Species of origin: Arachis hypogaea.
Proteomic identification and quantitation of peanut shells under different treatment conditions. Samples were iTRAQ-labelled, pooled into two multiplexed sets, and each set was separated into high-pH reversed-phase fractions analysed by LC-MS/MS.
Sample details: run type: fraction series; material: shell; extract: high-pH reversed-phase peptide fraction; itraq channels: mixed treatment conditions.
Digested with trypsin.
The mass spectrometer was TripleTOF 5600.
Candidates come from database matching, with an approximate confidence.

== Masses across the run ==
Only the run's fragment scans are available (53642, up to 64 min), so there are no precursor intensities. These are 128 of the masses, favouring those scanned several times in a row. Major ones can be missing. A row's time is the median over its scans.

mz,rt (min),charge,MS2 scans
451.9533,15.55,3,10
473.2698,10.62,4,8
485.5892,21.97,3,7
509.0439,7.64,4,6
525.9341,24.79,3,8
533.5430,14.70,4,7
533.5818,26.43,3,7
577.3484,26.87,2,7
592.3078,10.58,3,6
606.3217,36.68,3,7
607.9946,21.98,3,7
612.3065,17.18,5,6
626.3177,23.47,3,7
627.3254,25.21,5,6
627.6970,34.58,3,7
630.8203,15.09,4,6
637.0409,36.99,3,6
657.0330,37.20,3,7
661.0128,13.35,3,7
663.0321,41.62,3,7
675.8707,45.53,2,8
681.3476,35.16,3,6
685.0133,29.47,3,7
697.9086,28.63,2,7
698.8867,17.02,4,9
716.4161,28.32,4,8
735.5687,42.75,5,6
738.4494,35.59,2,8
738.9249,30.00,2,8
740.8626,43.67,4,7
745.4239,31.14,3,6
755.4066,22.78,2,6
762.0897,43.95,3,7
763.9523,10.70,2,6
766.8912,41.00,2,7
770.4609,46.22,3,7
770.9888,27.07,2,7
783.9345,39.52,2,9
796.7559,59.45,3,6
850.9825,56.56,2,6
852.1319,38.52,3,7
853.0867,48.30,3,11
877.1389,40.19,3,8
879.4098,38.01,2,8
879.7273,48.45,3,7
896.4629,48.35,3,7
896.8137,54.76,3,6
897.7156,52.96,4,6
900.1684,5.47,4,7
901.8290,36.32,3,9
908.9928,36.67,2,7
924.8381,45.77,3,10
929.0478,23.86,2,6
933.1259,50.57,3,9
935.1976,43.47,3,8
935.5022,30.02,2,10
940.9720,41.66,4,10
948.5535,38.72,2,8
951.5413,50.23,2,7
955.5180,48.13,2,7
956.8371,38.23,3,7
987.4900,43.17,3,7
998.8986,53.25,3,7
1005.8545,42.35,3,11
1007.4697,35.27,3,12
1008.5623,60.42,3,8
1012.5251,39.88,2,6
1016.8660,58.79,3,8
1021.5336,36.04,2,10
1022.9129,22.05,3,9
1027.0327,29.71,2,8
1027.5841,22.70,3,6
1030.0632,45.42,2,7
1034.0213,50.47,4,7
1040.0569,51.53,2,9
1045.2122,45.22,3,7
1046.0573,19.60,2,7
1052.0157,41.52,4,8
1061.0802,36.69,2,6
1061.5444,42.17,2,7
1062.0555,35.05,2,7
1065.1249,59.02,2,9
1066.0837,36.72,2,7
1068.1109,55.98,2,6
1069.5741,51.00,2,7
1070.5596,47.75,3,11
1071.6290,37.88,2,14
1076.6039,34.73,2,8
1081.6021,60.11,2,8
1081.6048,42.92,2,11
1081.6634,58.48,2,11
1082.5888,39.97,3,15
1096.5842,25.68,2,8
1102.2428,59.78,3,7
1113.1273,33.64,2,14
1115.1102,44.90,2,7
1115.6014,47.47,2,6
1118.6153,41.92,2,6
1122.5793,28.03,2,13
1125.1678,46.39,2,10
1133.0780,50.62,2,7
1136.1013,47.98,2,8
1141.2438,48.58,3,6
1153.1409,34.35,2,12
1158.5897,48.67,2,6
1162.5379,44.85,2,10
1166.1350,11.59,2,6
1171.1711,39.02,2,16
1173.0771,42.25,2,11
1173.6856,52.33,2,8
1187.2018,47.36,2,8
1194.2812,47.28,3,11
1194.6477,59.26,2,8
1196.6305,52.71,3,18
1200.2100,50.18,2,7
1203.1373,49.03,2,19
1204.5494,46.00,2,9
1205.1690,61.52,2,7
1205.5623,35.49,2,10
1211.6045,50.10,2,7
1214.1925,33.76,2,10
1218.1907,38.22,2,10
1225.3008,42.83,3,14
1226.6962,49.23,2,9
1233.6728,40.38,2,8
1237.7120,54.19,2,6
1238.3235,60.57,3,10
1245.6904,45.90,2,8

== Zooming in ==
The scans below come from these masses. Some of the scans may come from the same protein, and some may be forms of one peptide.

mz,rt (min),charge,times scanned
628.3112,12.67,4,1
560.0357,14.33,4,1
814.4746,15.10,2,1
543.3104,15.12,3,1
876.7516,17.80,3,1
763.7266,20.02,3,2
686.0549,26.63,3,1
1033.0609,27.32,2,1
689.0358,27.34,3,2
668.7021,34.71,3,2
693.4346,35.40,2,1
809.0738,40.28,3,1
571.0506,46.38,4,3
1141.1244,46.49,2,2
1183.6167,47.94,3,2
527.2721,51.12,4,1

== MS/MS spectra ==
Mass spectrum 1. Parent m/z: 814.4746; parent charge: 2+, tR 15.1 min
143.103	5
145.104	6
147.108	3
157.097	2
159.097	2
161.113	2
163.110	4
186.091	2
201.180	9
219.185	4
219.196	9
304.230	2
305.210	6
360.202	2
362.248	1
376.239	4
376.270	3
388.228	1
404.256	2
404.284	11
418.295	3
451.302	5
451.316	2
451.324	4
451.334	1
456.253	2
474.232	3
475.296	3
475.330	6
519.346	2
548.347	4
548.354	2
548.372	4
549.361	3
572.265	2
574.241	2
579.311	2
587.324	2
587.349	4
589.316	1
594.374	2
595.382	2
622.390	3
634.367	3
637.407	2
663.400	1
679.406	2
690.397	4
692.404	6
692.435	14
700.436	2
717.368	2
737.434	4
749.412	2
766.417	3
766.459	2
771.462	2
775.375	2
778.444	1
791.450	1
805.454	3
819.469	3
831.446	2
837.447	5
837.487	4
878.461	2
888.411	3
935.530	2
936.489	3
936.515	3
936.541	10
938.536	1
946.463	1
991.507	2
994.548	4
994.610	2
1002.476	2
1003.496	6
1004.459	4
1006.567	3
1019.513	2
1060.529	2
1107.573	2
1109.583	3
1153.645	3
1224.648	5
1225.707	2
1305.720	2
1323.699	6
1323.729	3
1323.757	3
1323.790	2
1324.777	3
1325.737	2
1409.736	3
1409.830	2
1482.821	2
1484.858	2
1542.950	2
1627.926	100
Best match: [iTRAQ8plex]-VAFGSAVPGSK[iTRAQ8plex]
Estimated probability: 90%
Peak annotations:
m/z 305.21: tag ion
m/z 404.28: b1
m/z 451.32: y1
m/z 595.38: y3
m/z 622.39: b3
m/z 679.41: b4
m/z 692.44: y4
m/z 819.47: b6-H2O
m/z 837.49: b6
m/z 936.54: b7
m/z 1006.57: y8
m/z 1153.65: y9

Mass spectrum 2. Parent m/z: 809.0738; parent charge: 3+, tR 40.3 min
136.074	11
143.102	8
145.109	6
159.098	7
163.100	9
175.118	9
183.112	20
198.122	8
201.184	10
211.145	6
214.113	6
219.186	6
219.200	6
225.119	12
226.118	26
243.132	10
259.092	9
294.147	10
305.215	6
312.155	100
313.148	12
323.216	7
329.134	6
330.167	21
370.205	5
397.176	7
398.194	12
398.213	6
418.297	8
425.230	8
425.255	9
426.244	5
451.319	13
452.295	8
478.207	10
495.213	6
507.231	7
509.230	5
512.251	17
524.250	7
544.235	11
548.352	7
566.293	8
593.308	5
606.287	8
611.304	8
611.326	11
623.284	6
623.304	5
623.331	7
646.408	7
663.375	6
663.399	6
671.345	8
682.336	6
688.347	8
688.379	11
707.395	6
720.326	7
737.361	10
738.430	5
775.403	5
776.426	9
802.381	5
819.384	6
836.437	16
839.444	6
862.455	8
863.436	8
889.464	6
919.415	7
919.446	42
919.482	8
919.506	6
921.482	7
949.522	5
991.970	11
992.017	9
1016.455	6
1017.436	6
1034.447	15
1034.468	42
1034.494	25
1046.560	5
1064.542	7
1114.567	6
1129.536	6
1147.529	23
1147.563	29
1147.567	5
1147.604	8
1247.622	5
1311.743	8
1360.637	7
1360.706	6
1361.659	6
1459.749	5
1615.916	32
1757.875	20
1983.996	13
Best match: [iTRAQ8plex]-C[Carbamidomethyl]LC[Carbamidomethyl]GLGVTLLQSGTAM[Oxidation]NPGR
Estimated probability: 55%
Peak annotations:
m/z 175.12: y1
m/z 305.22: tag ion
m/z 509.23: y10-NH3++
m/z 819.38: y8
m/z 1016.46: y10-H2O
m/z 1017.44: y10-NH3
m/z 1034.47: y10
m/z 1046.56: b7-H2O
m/z 1064.54: b7
m/z 1129.54: y11-H2O
m/z 1147.56: y11
m/z 1147.60: b8-H2O
m/z 1361.66: y13

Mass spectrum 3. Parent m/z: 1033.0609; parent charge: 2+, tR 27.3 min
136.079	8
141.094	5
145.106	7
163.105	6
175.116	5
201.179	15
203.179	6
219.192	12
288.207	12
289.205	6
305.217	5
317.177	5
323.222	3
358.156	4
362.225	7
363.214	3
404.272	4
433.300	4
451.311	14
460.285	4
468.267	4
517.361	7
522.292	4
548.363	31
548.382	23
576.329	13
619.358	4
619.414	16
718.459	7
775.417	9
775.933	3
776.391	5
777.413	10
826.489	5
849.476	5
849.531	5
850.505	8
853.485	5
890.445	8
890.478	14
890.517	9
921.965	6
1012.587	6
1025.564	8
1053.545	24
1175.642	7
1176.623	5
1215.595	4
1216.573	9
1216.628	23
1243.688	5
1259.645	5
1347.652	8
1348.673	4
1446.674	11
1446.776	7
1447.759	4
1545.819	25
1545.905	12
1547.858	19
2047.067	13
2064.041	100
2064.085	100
Best match: [iTRAQ8plex]-GVDNSIYYMVAPK[iTRAQ8plex]
Estimated probability: 99%
Peak annotations:
m/z 433.30: a2
m/z 451.31: y1
m/z 548.36: y2
m/z 576.33: b3
m/z 619.41: y3
m/z 777.41: b5
m/z 849.53: y5
m/z 890.48: b6
m/z 1012.59: y6
m/z 1053.55: b7
m/z 1175.64: y7
m/z 1216.63: b8
m/z 1347.65: b9

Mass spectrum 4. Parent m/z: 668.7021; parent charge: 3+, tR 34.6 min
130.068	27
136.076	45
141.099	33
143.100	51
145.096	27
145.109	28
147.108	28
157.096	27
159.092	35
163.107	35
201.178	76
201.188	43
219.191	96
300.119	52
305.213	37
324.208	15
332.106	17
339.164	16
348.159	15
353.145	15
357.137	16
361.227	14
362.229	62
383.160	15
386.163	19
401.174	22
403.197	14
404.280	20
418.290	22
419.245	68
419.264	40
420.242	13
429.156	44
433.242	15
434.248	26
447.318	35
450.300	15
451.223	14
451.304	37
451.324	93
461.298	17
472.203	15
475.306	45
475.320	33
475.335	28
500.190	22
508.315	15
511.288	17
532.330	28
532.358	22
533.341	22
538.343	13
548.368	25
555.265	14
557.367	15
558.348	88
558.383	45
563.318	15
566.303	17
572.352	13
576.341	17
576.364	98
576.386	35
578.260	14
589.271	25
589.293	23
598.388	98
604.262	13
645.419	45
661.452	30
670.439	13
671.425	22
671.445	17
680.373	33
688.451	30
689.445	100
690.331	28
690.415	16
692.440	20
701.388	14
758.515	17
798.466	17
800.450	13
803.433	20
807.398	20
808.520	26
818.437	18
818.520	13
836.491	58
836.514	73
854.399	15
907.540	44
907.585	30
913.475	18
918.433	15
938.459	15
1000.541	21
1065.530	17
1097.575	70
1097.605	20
Best match: [iTRAQ8plex]-GLTIFAPSDEAFK[iTRAQ8plex]
Estimated probability: 99%
Peak annotations:
m/z 300.12: int(PSD)
m/z 305.21: tag ion
m/z 332.11: int(SDE)
m/z 362.23: b1
m/z 403.20: int(FAPS)
m/z 433.24: int(TIFA)
m/z 447.32: a2
m/z 451.32: y1
m/z 475.32: b2
m/z 548.37: a3
m/z 558.35: b3-H2O
m/z 576.36: b3
m/z 598.39: y2
m/z 661.45: a4
m/z 671.45: b4-H2O
m/z 689.45: b4
m/z 798.47: y4
m/z 808.52: a5
m/z 818.52: b5-H2O
m/z 836.51: b5
m/z 907.54: b6
m/z 913.48: y5
m/z 1000.54: y6
m/z 1097.58: y7

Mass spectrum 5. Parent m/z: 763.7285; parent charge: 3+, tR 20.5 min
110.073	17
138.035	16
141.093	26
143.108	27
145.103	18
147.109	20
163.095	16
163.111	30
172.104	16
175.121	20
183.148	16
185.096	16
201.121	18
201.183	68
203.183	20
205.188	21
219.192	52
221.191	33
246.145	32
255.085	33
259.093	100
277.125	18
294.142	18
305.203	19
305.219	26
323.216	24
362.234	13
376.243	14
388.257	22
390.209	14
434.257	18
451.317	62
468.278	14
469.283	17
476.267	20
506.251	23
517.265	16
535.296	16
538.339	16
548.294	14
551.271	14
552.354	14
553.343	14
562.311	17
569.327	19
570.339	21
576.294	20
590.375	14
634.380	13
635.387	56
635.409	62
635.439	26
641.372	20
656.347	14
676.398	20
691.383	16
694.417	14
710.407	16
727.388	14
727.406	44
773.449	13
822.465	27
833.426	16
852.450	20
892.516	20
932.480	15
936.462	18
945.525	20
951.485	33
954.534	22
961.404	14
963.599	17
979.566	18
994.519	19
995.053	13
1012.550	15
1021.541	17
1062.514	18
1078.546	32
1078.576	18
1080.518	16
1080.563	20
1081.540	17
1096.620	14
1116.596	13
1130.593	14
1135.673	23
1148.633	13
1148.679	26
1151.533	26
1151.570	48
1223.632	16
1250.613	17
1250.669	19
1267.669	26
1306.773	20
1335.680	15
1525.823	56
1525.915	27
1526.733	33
Best match: [iTRAQ8plex]-TSSIEEEAVFEQPSK[iTRAQ8plex]
Estimated probability: 90%
Peak annotations:
m/z 451.32: y1
m/z 562.31: b3-H2O
m/z 635.41: y3
m/z 822.47: b5
m/z 892.52: y5
m/z 951.49: b6
m/z 1062.51: b7-H2O
m/z 1080.52: b7
m/z 1151.57: b8
m/z 1526.73: b11

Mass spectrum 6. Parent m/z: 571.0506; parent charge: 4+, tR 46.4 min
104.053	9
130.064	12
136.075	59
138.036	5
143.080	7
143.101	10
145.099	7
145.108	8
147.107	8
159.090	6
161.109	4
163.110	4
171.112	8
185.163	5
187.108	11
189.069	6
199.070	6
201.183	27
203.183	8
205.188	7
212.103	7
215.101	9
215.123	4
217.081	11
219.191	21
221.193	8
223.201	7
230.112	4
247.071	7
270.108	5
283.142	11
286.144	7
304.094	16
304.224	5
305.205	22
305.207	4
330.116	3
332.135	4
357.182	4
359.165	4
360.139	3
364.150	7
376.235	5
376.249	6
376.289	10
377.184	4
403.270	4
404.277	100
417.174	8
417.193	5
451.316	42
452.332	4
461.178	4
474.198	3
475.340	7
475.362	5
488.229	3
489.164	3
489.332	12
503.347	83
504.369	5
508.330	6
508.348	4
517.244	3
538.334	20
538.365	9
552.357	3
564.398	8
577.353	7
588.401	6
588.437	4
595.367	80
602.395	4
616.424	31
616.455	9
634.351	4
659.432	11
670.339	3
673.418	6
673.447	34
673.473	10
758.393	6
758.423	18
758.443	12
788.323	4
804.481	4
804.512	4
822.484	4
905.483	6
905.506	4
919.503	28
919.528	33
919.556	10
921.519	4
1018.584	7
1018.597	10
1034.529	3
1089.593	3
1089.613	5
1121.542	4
Best match: [iTRAQ8plex]-VVIGMDVAASEFYGSK[iTRAQ8plex]
Estimated probability: 99%
Peak annotations:
m/z 104.05: imm M
m/z 136.08: imm Y
m/z 143.08: int(AA)
m/z 171.11: int(IG)
m/z 187.11: int(DV-CO)
m/z 189.07: int(GM)
m/z 199.07: int(SE-H2O)
m/z 212.10: int(AAS-H2O)
m/z 215.10: int(DV)
m/z 217.08: int(SE)
m/z 230.11: int(AAS)
m/z 247.07: int(MD)
m/z 304.09: int(GMD)
m/z 364.15: int(SEF)
m/z 376.29: a1
m/z 404.28: b1
m/z 417.17: int(IGMD)
m/z 451.32: y1
m/z 475.36: a2
m/z 503.35: b2
m/z 577.35: y3-H2O
m/z 588.44: a3
m/z 595.37: y3
m/z 616.42: b3
m/z 673.45: b4
m/z 758.44: y4
m/z 804.48: b5
m/z 905.51: y5
m/z 919.53: b6
m/z 1018.60: b7
m/z 1034.53: y6
m/z 1089.61: b8

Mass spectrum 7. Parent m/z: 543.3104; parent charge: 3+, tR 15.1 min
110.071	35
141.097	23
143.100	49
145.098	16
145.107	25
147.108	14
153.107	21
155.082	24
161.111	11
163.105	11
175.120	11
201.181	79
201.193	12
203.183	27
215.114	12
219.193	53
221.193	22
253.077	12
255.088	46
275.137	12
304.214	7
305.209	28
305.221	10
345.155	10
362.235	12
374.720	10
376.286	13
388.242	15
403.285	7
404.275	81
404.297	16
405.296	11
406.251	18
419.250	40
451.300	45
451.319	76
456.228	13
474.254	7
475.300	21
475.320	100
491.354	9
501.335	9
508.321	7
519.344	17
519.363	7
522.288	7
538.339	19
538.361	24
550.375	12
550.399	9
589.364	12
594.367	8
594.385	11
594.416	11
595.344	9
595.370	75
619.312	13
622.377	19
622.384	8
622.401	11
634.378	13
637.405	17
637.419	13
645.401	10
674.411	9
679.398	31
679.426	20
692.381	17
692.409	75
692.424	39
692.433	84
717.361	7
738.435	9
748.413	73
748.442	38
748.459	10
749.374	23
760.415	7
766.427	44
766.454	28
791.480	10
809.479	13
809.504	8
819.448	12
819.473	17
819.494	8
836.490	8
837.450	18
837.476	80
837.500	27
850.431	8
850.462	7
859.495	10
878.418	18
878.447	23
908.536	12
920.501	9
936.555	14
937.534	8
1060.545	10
The same neutral mass as scan 1, in a different charge state and at about the same time. Shared peaks include scan 1's b1, b3, b4, b6, b7, y1, y3 and y4.
Best match: [iTRAQ8plex]-VAFGSAVPGSK[iTRAQ8plex]
Estimated probability: 99%
Peak annotations:
m/z 376.29: a1
m/z 404.28: b1
m/z 451.32: y1
m/z 475.32: b2
m/z 594.39: a3
m/z 595.37: y3
m/z 622.38: b3
m/z 674.41: y4-H2O
m/z 679.40: b4
m/z 692.42: y4
m/z 748.44: b5-H2O
m/z 766.43: b5
m/z 791.48: y5
m/z 809.48: a6
m/z 819.47: b6-H2O
m/z 837.48: b6
m/z 936.56: b7

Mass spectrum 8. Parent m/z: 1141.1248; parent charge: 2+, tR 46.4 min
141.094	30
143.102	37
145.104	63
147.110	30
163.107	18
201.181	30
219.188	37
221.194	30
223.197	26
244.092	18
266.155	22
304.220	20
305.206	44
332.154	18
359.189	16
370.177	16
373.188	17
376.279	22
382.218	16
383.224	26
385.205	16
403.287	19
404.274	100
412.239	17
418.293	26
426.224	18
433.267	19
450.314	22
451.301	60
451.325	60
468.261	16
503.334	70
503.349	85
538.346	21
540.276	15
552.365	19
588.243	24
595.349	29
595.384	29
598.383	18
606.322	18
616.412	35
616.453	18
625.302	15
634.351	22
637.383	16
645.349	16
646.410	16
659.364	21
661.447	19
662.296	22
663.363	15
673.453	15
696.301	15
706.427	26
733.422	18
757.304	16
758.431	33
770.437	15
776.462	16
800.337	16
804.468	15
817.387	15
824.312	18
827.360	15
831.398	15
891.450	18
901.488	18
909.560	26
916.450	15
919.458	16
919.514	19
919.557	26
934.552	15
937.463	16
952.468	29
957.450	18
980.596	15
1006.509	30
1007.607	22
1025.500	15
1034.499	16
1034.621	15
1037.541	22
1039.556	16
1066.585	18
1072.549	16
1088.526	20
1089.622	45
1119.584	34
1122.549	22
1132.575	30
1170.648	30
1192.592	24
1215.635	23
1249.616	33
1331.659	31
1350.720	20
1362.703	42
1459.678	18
The same neutral mass as scan 6, in a different charge state and at about the same time. Recurring here: scan 6's b1, b2, b4, b6, b8, y1 and y4.
Best match: [iTRAQ8plex]-VVIGMDVAASEFYGSK[iTRAQ8plex]
Estimated probability: 99%
Peak annotations:
m/z 376.28: a1
m/z 404.27: b1
m/z 451.33: y1
m/z 503.35: b2
m/z 538.35: y2
m/z 673.45: b4
m/z 758.43: y4
m/z 919.51: b6
m/z 1089.62: b8
m/z 1192.59: y8
m/z 1362.70: y10

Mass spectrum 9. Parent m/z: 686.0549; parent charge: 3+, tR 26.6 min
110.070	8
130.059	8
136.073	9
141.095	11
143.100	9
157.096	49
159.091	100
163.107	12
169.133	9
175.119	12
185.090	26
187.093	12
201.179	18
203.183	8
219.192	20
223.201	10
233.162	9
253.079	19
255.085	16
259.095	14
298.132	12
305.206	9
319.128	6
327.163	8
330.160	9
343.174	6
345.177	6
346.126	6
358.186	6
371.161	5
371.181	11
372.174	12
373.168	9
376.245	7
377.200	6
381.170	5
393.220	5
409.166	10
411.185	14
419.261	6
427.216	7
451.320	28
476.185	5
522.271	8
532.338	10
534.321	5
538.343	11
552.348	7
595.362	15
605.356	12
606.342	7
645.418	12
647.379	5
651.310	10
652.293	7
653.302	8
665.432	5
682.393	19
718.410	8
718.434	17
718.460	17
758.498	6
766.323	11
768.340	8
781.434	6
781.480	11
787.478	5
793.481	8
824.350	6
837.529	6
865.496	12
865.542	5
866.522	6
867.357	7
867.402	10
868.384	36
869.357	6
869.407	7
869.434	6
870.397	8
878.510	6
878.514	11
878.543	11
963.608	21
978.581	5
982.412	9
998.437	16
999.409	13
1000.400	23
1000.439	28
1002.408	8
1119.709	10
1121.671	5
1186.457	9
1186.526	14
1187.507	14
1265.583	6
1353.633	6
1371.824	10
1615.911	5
Best match: [iTRAQ8plex]-ATGALFLEAPVSGSK[iTRAQ8plex]
Estimated probability: 90%
Peak annotations:
m/z 376.25: b1
m/z 451.32: y1
m/z 534.32: b3
m/z 538.34: y2
m/z 595.36: y3
m/z 605.36: b4
m/z 682.39: y4
m/z 718.43: b5
m/z 781.43: y13-H2O++
m/z 865.50: b6
m/z 878.51: y6
m/z 978.58: b7

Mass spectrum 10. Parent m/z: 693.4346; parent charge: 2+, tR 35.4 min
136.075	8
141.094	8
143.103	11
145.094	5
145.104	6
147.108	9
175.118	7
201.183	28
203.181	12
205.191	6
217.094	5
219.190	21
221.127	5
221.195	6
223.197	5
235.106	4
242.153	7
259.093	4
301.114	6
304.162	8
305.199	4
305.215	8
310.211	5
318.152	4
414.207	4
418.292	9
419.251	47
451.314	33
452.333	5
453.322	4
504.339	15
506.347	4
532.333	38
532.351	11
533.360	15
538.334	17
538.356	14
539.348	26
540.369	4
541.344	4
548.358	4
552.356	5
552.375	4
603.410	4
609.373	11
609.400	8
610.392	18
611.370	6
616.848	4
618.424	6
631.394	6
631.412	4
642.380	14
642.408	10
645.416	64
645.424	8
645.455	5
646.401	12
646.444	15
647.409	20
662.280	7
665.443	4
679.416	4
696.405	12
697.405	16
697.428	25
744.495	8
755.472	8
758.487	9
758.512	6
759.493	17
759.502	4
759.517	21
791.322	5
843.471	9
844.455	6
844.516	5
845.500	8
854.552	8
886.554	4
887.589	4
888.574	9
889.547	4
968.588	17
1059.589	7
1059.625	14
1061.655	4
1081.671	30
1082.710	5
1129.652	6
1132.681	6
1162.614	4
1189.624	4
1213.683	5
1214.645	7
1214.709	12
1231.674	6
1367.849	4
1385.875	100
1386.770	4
Best match: [iTRAQ8plex]-LNVIPVLASR
Estimated probability: 55%
Peak annotations:
m/z 175.12: y1
m/z 418.29: b1
m/z 504.34: a2
m/z 532.33: b2
m/z 603.41: a3
m/z 631.41: b3
m/z 744.50: b4
m/z 755.47: y7
m/z 854.55: y8
m/z 968.59: y9
m/z 1385.88: p

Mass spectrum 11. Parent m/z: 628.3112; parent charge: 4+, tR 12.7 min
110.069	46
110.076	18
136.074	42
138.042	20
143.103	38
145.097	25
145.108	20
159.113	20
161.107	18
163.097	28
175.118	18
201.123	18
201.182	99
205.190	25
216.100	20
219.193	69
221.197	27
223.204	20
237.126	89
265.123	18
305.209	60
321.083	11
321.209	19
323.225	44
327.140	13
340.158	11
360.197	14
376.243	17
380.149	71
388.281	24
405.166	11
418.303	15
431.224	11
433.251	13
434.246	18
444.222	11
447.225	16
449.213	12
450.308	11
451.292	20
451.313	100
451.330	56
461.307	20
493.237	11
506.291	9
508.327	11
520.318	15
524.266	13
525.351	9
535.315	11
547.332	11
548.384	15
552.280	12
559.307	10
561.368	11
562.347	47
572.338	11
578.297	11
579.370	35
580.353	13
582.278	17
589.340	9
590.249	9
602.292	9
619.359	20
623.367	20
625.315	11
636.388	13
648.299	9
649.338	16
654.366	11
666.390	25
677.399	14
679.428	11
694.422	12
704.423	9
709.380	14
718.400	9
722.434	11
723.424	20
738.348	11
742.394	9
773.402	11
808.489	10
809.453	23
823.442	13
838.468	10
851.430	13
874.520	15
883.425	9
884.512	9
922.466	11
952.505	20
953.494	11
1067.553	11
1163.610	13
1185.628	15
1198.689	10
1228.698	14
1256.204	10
Best match: TYDLNFK[iTRAQ8plex]EENNDGSQK[iTRAQ8plex]
Estimated probability: 99%
Peak annotations:
m/z 136.07: imm Y
m/z 237.13: a2
m/z 265.12: b2
m/z 380.15: b3
m/z 451.31: y1
m/z 493.24: b4
m/z 561.37: y2-H2O
m/z 562.35: y2-NH3
m/z 579.37: y2
m/z 590.25: b5-NH3
m/z 649.34: b8-H2O++
m/z 694.42: int(NFK[iTRAQ8plex])
m/z 723.42: y4
m/z 838.47: y5
m/z 952.51: y6

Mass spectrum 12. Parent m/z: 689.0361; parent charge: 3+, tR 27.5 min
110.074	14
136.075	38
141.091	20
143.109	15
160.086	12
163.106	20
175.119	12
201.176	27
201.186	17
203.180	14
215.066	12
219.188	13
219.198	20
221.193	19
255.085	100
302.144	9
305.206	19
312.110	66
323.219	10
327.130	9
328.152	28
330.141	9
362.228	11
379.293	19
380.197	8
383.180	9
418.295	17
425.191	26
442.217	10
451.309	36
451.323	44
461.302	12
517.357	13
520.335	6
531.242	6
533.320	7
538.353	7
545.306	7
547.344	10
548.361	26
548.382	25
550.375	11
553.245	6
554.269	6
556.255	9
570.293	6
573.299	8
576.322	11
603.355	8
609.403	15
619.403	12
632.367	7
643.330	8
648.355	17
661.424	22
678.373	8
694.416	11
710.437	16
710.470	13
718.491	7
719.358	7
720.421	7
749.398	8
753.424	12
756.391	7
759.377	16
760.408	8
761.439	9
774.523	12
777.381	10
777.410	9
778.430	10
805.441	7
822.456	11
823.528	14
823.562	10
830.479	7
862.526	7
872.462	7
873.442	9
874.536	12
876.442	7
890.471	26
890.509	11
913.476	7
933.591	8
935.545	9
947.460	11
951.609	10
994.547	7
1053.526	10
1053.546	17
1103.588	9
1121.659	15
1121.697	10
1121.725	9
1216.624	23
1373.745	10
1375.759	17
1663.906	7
The same neutral mass as scan 3, in a different charge state and at about the same time. Shared peaks include scan 3's b3, b5, b6, b7, b8, y1, y2 and y3.
Best match: [iTRAQ8plex]-GVDNSIYYMVAPK[iTRAQ8plex]
Estimated probability: 99%
Peak annotations:
m/z 136.08: imm Y
m/z 362.23: b1
m/z 451.32: y1
m/z 461.30: b2
m/z 548.36: y2
m/z 576.32: b3
m/z 619.40: y3
m/z 759.38: b5-H2O
m/z 777.41: b5
m/z 872.46: b6-H2O
m/z 873.44: b6-NH3
m/z 890.47: b6
m/z 1053.55: b7
m/z 1216.62: b8
m/z 1375.76: y9

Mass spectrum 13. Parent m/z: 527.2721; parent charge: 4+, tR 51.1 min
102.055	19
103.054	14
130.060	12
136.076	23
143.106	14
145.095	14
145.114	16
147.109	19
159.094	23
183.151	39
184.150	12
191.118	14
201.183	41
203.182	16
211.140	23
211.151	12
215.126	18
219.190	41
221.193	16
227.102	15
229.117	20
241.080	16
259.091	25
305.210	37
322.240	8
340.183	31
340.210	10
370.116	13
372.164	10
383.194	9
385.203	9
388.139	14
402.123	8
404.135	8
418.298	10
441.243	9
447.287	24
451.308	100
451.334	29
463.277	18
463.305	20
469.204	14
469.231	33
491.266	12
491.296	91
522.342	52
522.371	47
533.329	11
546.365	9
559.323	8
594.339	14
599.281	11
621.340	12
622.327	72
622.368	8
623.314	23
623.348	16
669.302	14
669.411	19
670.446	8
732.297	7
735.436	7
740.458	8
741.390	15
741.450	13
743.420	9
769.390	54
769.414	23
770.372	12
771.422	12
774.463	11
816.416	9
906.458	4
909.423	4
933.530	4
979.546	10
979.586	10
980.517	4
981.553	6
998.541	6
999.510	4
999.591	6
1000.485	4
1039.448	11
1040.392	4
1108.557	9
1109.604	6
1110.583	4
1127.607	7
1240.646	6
Best match: [iTRAQ8plex]-WMFPLEEEAFAK[iTRAQ8plex]
Estimated probability: 99%
Peak annotations:
m/z 102.06: imm E
m/z 159.09: imm W
m/z 305.21: tag ion
m/z 340.18: int(PLE)
m/z 463.31: a1
m/z 469.23: int(PLEE)
m/z 491.27: y6-NH3++
m/z 491.30: b1
m/z 594.34: a2
m/z 622.33: b2
m/z 669.30: int(PLEEEA)
m/z 669.41: y3
m/z 740.46: y4
m/z 769.39: b3
m/z 979.55: b5
m/z 980.52: y6-H2O
m/z 998.54: y6
m/z 1110.58: y7-NH3
m/z 1127.61: y7

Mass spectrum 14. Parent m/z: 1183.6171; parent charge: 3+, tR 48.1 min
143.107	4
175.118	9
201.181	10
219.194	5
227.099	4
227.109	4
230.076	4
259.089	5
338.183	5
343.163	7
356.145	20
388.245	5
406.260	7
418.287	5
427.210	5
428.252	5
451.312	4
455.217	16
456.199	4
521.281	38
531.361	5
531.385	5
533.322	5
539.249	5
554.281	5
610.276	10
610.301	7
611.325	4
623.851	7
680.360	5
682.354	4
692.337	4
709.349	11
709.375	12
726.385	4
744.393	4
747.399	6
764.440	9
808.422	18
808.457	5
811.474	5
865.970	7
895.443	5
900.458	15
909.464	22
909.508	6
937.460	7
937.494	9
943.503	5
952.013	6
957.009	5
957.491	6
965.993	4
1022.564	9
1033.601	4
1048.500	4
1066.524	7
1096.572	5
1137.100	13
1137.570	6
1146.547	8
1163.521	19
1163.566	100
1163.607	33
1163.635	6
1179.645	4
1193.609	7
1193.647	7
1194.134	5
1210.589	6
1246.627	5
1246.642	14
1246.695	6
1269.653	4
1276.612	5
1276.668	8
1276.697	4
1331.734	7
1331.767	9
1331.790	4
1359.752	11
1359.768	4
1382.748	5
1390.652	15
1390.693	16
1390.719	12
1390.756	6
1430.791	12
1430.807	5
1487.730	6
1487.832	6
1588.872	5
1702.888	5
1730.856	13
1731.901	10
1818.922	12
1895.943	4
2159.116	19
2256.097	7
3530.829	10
Best match: [iTRAQ8plex]-TDSRPSIANLAGENSIIDNLPEEVVANSYR
Estimated probability: 99%
Peak annotations:
m/z 175.12: y1
m/z 230.08: int(DN)
m/z 338.18: y2
m/z 343.16: int(IDN)
m/z 356.15: int(PEE)
m/z 406.26: b1
m/z 428.25: int(NSII)
m/z 521.28: b2
m/z 539.25: y4
m/z 554.28: int(PEEVV)
m/z 610.30: y5
m/z 692.34: y6-NH3
m/z 709.38: y6
m/z 747.40: b4-NH3
m/z 808.42: y7
m/z 900.46: b15-H2O++
m/z 909.46: b15++
m/z 937.46: y8
m/z 957.01: b16-H2O++
m/z 957.49: b16-NH3++
m/z 965.99: b16++
m/z 1022.56: b17++
m/z 1048.50: y9-H2O
m/z 1066.52: y9
m/z 1137.10: b19++
m/z 1146.55: y10-NH3
m/z 1163.57: y10
m/z 1193.65: b20++
m/z 1276.67: y11
m/z 1331.77: a10
m/z 1359.75: b10
m/z 1390.69: y12
m/z 1430.79: b11
m/z 1487.73: y13-H2O
m/z 1487.83: b12
m/z 1731.90: y15
m/z 1818.92: y16
m/z 2159.12: b18
m/z 2256.10: b19-NH3

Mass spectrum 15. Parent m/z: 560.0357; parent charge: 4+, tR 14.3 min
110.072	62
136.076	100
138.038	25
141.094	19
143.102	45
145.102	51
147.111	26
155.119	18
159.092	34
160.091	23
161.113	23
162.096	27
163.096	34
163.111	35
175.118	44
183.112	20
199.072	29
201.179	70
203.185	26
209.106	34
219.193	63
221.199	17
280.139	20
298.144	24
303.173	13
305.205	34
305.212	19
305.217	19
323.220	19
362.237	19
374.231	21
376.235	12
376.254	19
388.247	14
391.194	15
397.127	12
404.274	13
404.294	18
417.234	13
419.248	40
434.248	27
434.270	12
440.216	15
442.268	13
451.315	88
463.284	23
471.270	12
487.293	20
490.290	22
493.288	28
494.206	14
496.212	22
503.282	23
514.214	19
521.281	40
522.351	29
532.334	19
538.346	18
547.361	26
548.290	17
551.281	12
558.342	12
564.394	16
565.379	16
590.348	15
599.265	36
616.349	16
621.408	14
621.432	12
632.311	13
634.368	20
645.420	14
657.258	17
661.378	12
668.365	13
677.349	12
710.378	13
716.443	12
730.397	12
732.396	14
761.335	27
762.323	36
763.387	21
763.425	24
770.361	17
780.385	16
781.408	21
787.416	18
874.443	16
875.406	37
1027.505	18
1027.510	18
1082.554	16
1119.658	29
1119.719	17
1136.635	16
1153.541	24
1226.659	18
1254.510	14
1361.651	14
Best match: [iTRAQ8plex]-ESLEIAHAAHLEAEEQR
Estimated probability: 99%
Peak annotations:
m/z 110.07: imm H
m/z 175.12: y1
m/z 303.17: y2
m/z 305.21: tag ion
m/z 434.25: b1
m/z 493.29: a2
m/z 503.28: b2-H2O
m/z 521.28: b2
m/z 616.35: b3-H2O
m/z 632.31: y5
m/z 634.37: b3
m/z 761.34: y6
m/z 763.43: b4
m/z 874.44: y7
m/z 1153.54: y10
m/z 1226.66: b9
m/z 1361.65: y12

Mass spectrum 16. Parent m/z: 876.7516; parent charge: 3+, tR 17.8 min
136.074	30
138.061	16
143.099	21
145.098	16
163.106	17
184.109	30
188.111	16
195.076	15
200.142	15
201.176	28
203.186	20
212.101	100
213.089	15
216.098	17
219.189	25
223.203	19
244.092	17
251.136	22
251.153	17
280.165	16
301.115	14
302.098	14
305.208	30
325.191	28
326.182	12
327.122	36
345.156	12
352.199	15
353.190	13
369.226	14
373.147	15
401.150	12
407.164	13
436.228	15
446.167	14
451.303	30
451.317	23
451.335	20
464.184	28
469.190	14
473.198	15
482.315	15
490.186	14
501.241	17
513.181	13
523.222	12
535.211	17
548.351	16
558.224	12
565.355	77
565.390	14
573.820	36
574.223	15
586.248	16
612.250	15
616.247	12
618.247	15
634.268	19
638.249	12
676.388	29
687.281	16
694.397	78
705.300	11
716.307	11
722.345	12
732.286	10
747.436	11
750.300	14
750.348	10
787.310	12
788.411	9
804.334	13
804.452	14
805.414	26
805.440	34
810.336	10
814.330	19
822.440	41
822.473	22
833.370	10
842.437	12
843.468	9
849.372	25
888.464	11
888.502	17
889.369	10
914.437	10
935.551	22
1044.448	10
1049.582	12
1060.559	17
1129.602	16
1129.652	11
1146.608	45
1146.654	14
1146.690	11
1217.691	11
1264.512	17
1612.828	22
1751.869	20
Best match: YGQDATNVGDEGGFAPNIQENK[iTRAQ8plex]
Estimated probability: 99%
Peak annotations:
m/z 136.07: imm Y
m/z 244.09: int(EGG)
m/z 301.12: int(GQD)
m/z 302.10: int(GDE)
m/z 446.17: b4-H2O
m/z 451.32: y1
m/z 464.18: b4
m/z 535.21: b5
m/z 565.36: y2
m/z 573.82: y7++
m/z 618.25: b6-H2O
m/z 676.39: y3-H2O
m/z 694.40: y3
m/z 732.29: b7-H2O
m/z 750.30: b7
m/z 804.45: y4-H2O
m/z 805.44: y4-NH3
m/z 822.47: y4
m/z 849.37: b8
m/z 889.37: b9-NH3
m/z 935.55: y5
m/z 1049.58: y6
m/z 1129.60: y7-NH3
m/z 1146.65: y7
m/z 1217.69: y8
m/z 1264.51: b13

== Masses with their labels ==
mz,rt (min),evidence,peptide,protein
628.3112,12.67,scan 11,TYDLNFK[iTRAQ8plex]EENNDGSQK[iTRAQ8plex],phosphopyruvate hydratase (A0A444YY24)
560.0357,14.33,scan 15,[iTRAQ8plex]-ESLEIAHAAHLEAEEQR,Protein WEAK CHLOROPLAST MOVEMENT UNDER BLUE LIGHT 1 (A0A445BS41)
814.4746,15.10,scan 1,[iTRAQ8plex]-VAFGSAVPGSK[iTRAQ8plex],FAS1 domain-containing protein (A0A445DDZ5)
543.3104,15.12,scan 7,[iTRAQ8plex]-VAFGSAVPGSK[iTRAQ8plex],FAS1 domain-containing protein (A0A445DDZ5)
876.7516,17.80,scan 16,YGQDATNVGDEGGFAPNIQENK[iTRAQ8plex],phosphopyruvate hydratase (A0A444YY24)
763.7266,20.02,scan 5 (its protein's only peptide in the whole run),[iTRAQ8plex]-TSSIEEEAVFEQPSK[iTRAQ8plex],U5 small nuclear ribonucleoprotein TSSC4 (A0A444YS29) (rests on one peptide)
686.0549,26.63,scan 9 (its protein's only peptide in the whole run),[iTRAQ8plex]-ATGALFLEAPVSGSK[iTRAQ8plex],Glyoxylate/succinic semialdehyde reductase (A0A445BUV7) (rests on one peptide)
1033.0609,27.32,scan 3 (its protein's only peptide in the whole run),[iTRAQ8plex]-GVDNSIYYMVAPK[iTRAQ8plex],isoamylase (A0A444ZZS4) (rests on one peptide)
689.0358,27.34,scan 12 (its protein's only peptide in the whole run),[iTRAQ8plex]-GVDNSIYYMVAPK[iTRAQ8plex],isoamylase (A0A444ZZS4) (rests on one peptide)
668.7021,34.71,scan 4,[iTRAQ8plex]-GLTIFAPSDEAFK[iTRAQ8plex],FAS1 domain-containing protein (A0A445DDZ5)
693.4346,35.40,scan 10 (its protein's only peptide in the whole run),[iTRAQ8plex]-LNVIPVLASR (uncertain),"Sucrose-phosphate synthase (A0A445EMT6), if the peptide is right (rests on one peptide)"
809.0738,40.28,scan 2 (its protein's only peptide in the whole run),[iTRAQ8plex]-C[Carbamidomethyl]LC[Carbamidomethyl]GLGVTLLQSGTAM[Oxidation]NPGR (uncertain),"GRF-type domain-containing protein (A0A445CU14), if the peptide is right (rests on one peptide)"
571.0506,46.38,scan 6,[iTRAQ8plex]-VVIGMDVAASEFYGSK[iTRAQ8plex],phosphopyruvate hydratase (A0A444YY24)
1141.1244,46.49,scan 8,[iTRAQ8plex]-VVIGMDVAASEFYGSK[iTRAQ8plex],phosphopyruvate hydratase (A0A444YY24)
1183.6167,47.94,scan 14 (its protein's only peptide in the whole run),[iTRAQ8plex]-TDSRPSIANLAGENSIIDNLPEEVVANSYR,Iso-Ara h3 (Q0GM57) (rests on one peptide)
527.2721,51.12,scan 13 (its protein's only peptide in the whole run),[iTRAQ8plex]-WMFPLEEEAFAK[iTRAQ8plex],Cytochrome P450 98A2 (A0A444YQB3) (rests on one peptide)

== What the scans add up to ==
- Scans 1, 4 and 7: 2 peptides of FAS1 domain-containing protein (Ahy_A04g018545, A0A445DDZ5). These scans cover residues 134-144 and 218-230 of its 424 residues.
- Scans 6, 8, 11 and 16: 3 peptides of phosphopyruvate hydratase (Ahy_B05g074162, A0A444YY24). These scans cover residues 205-226, 245-260 and 263-278 of its 445 residues.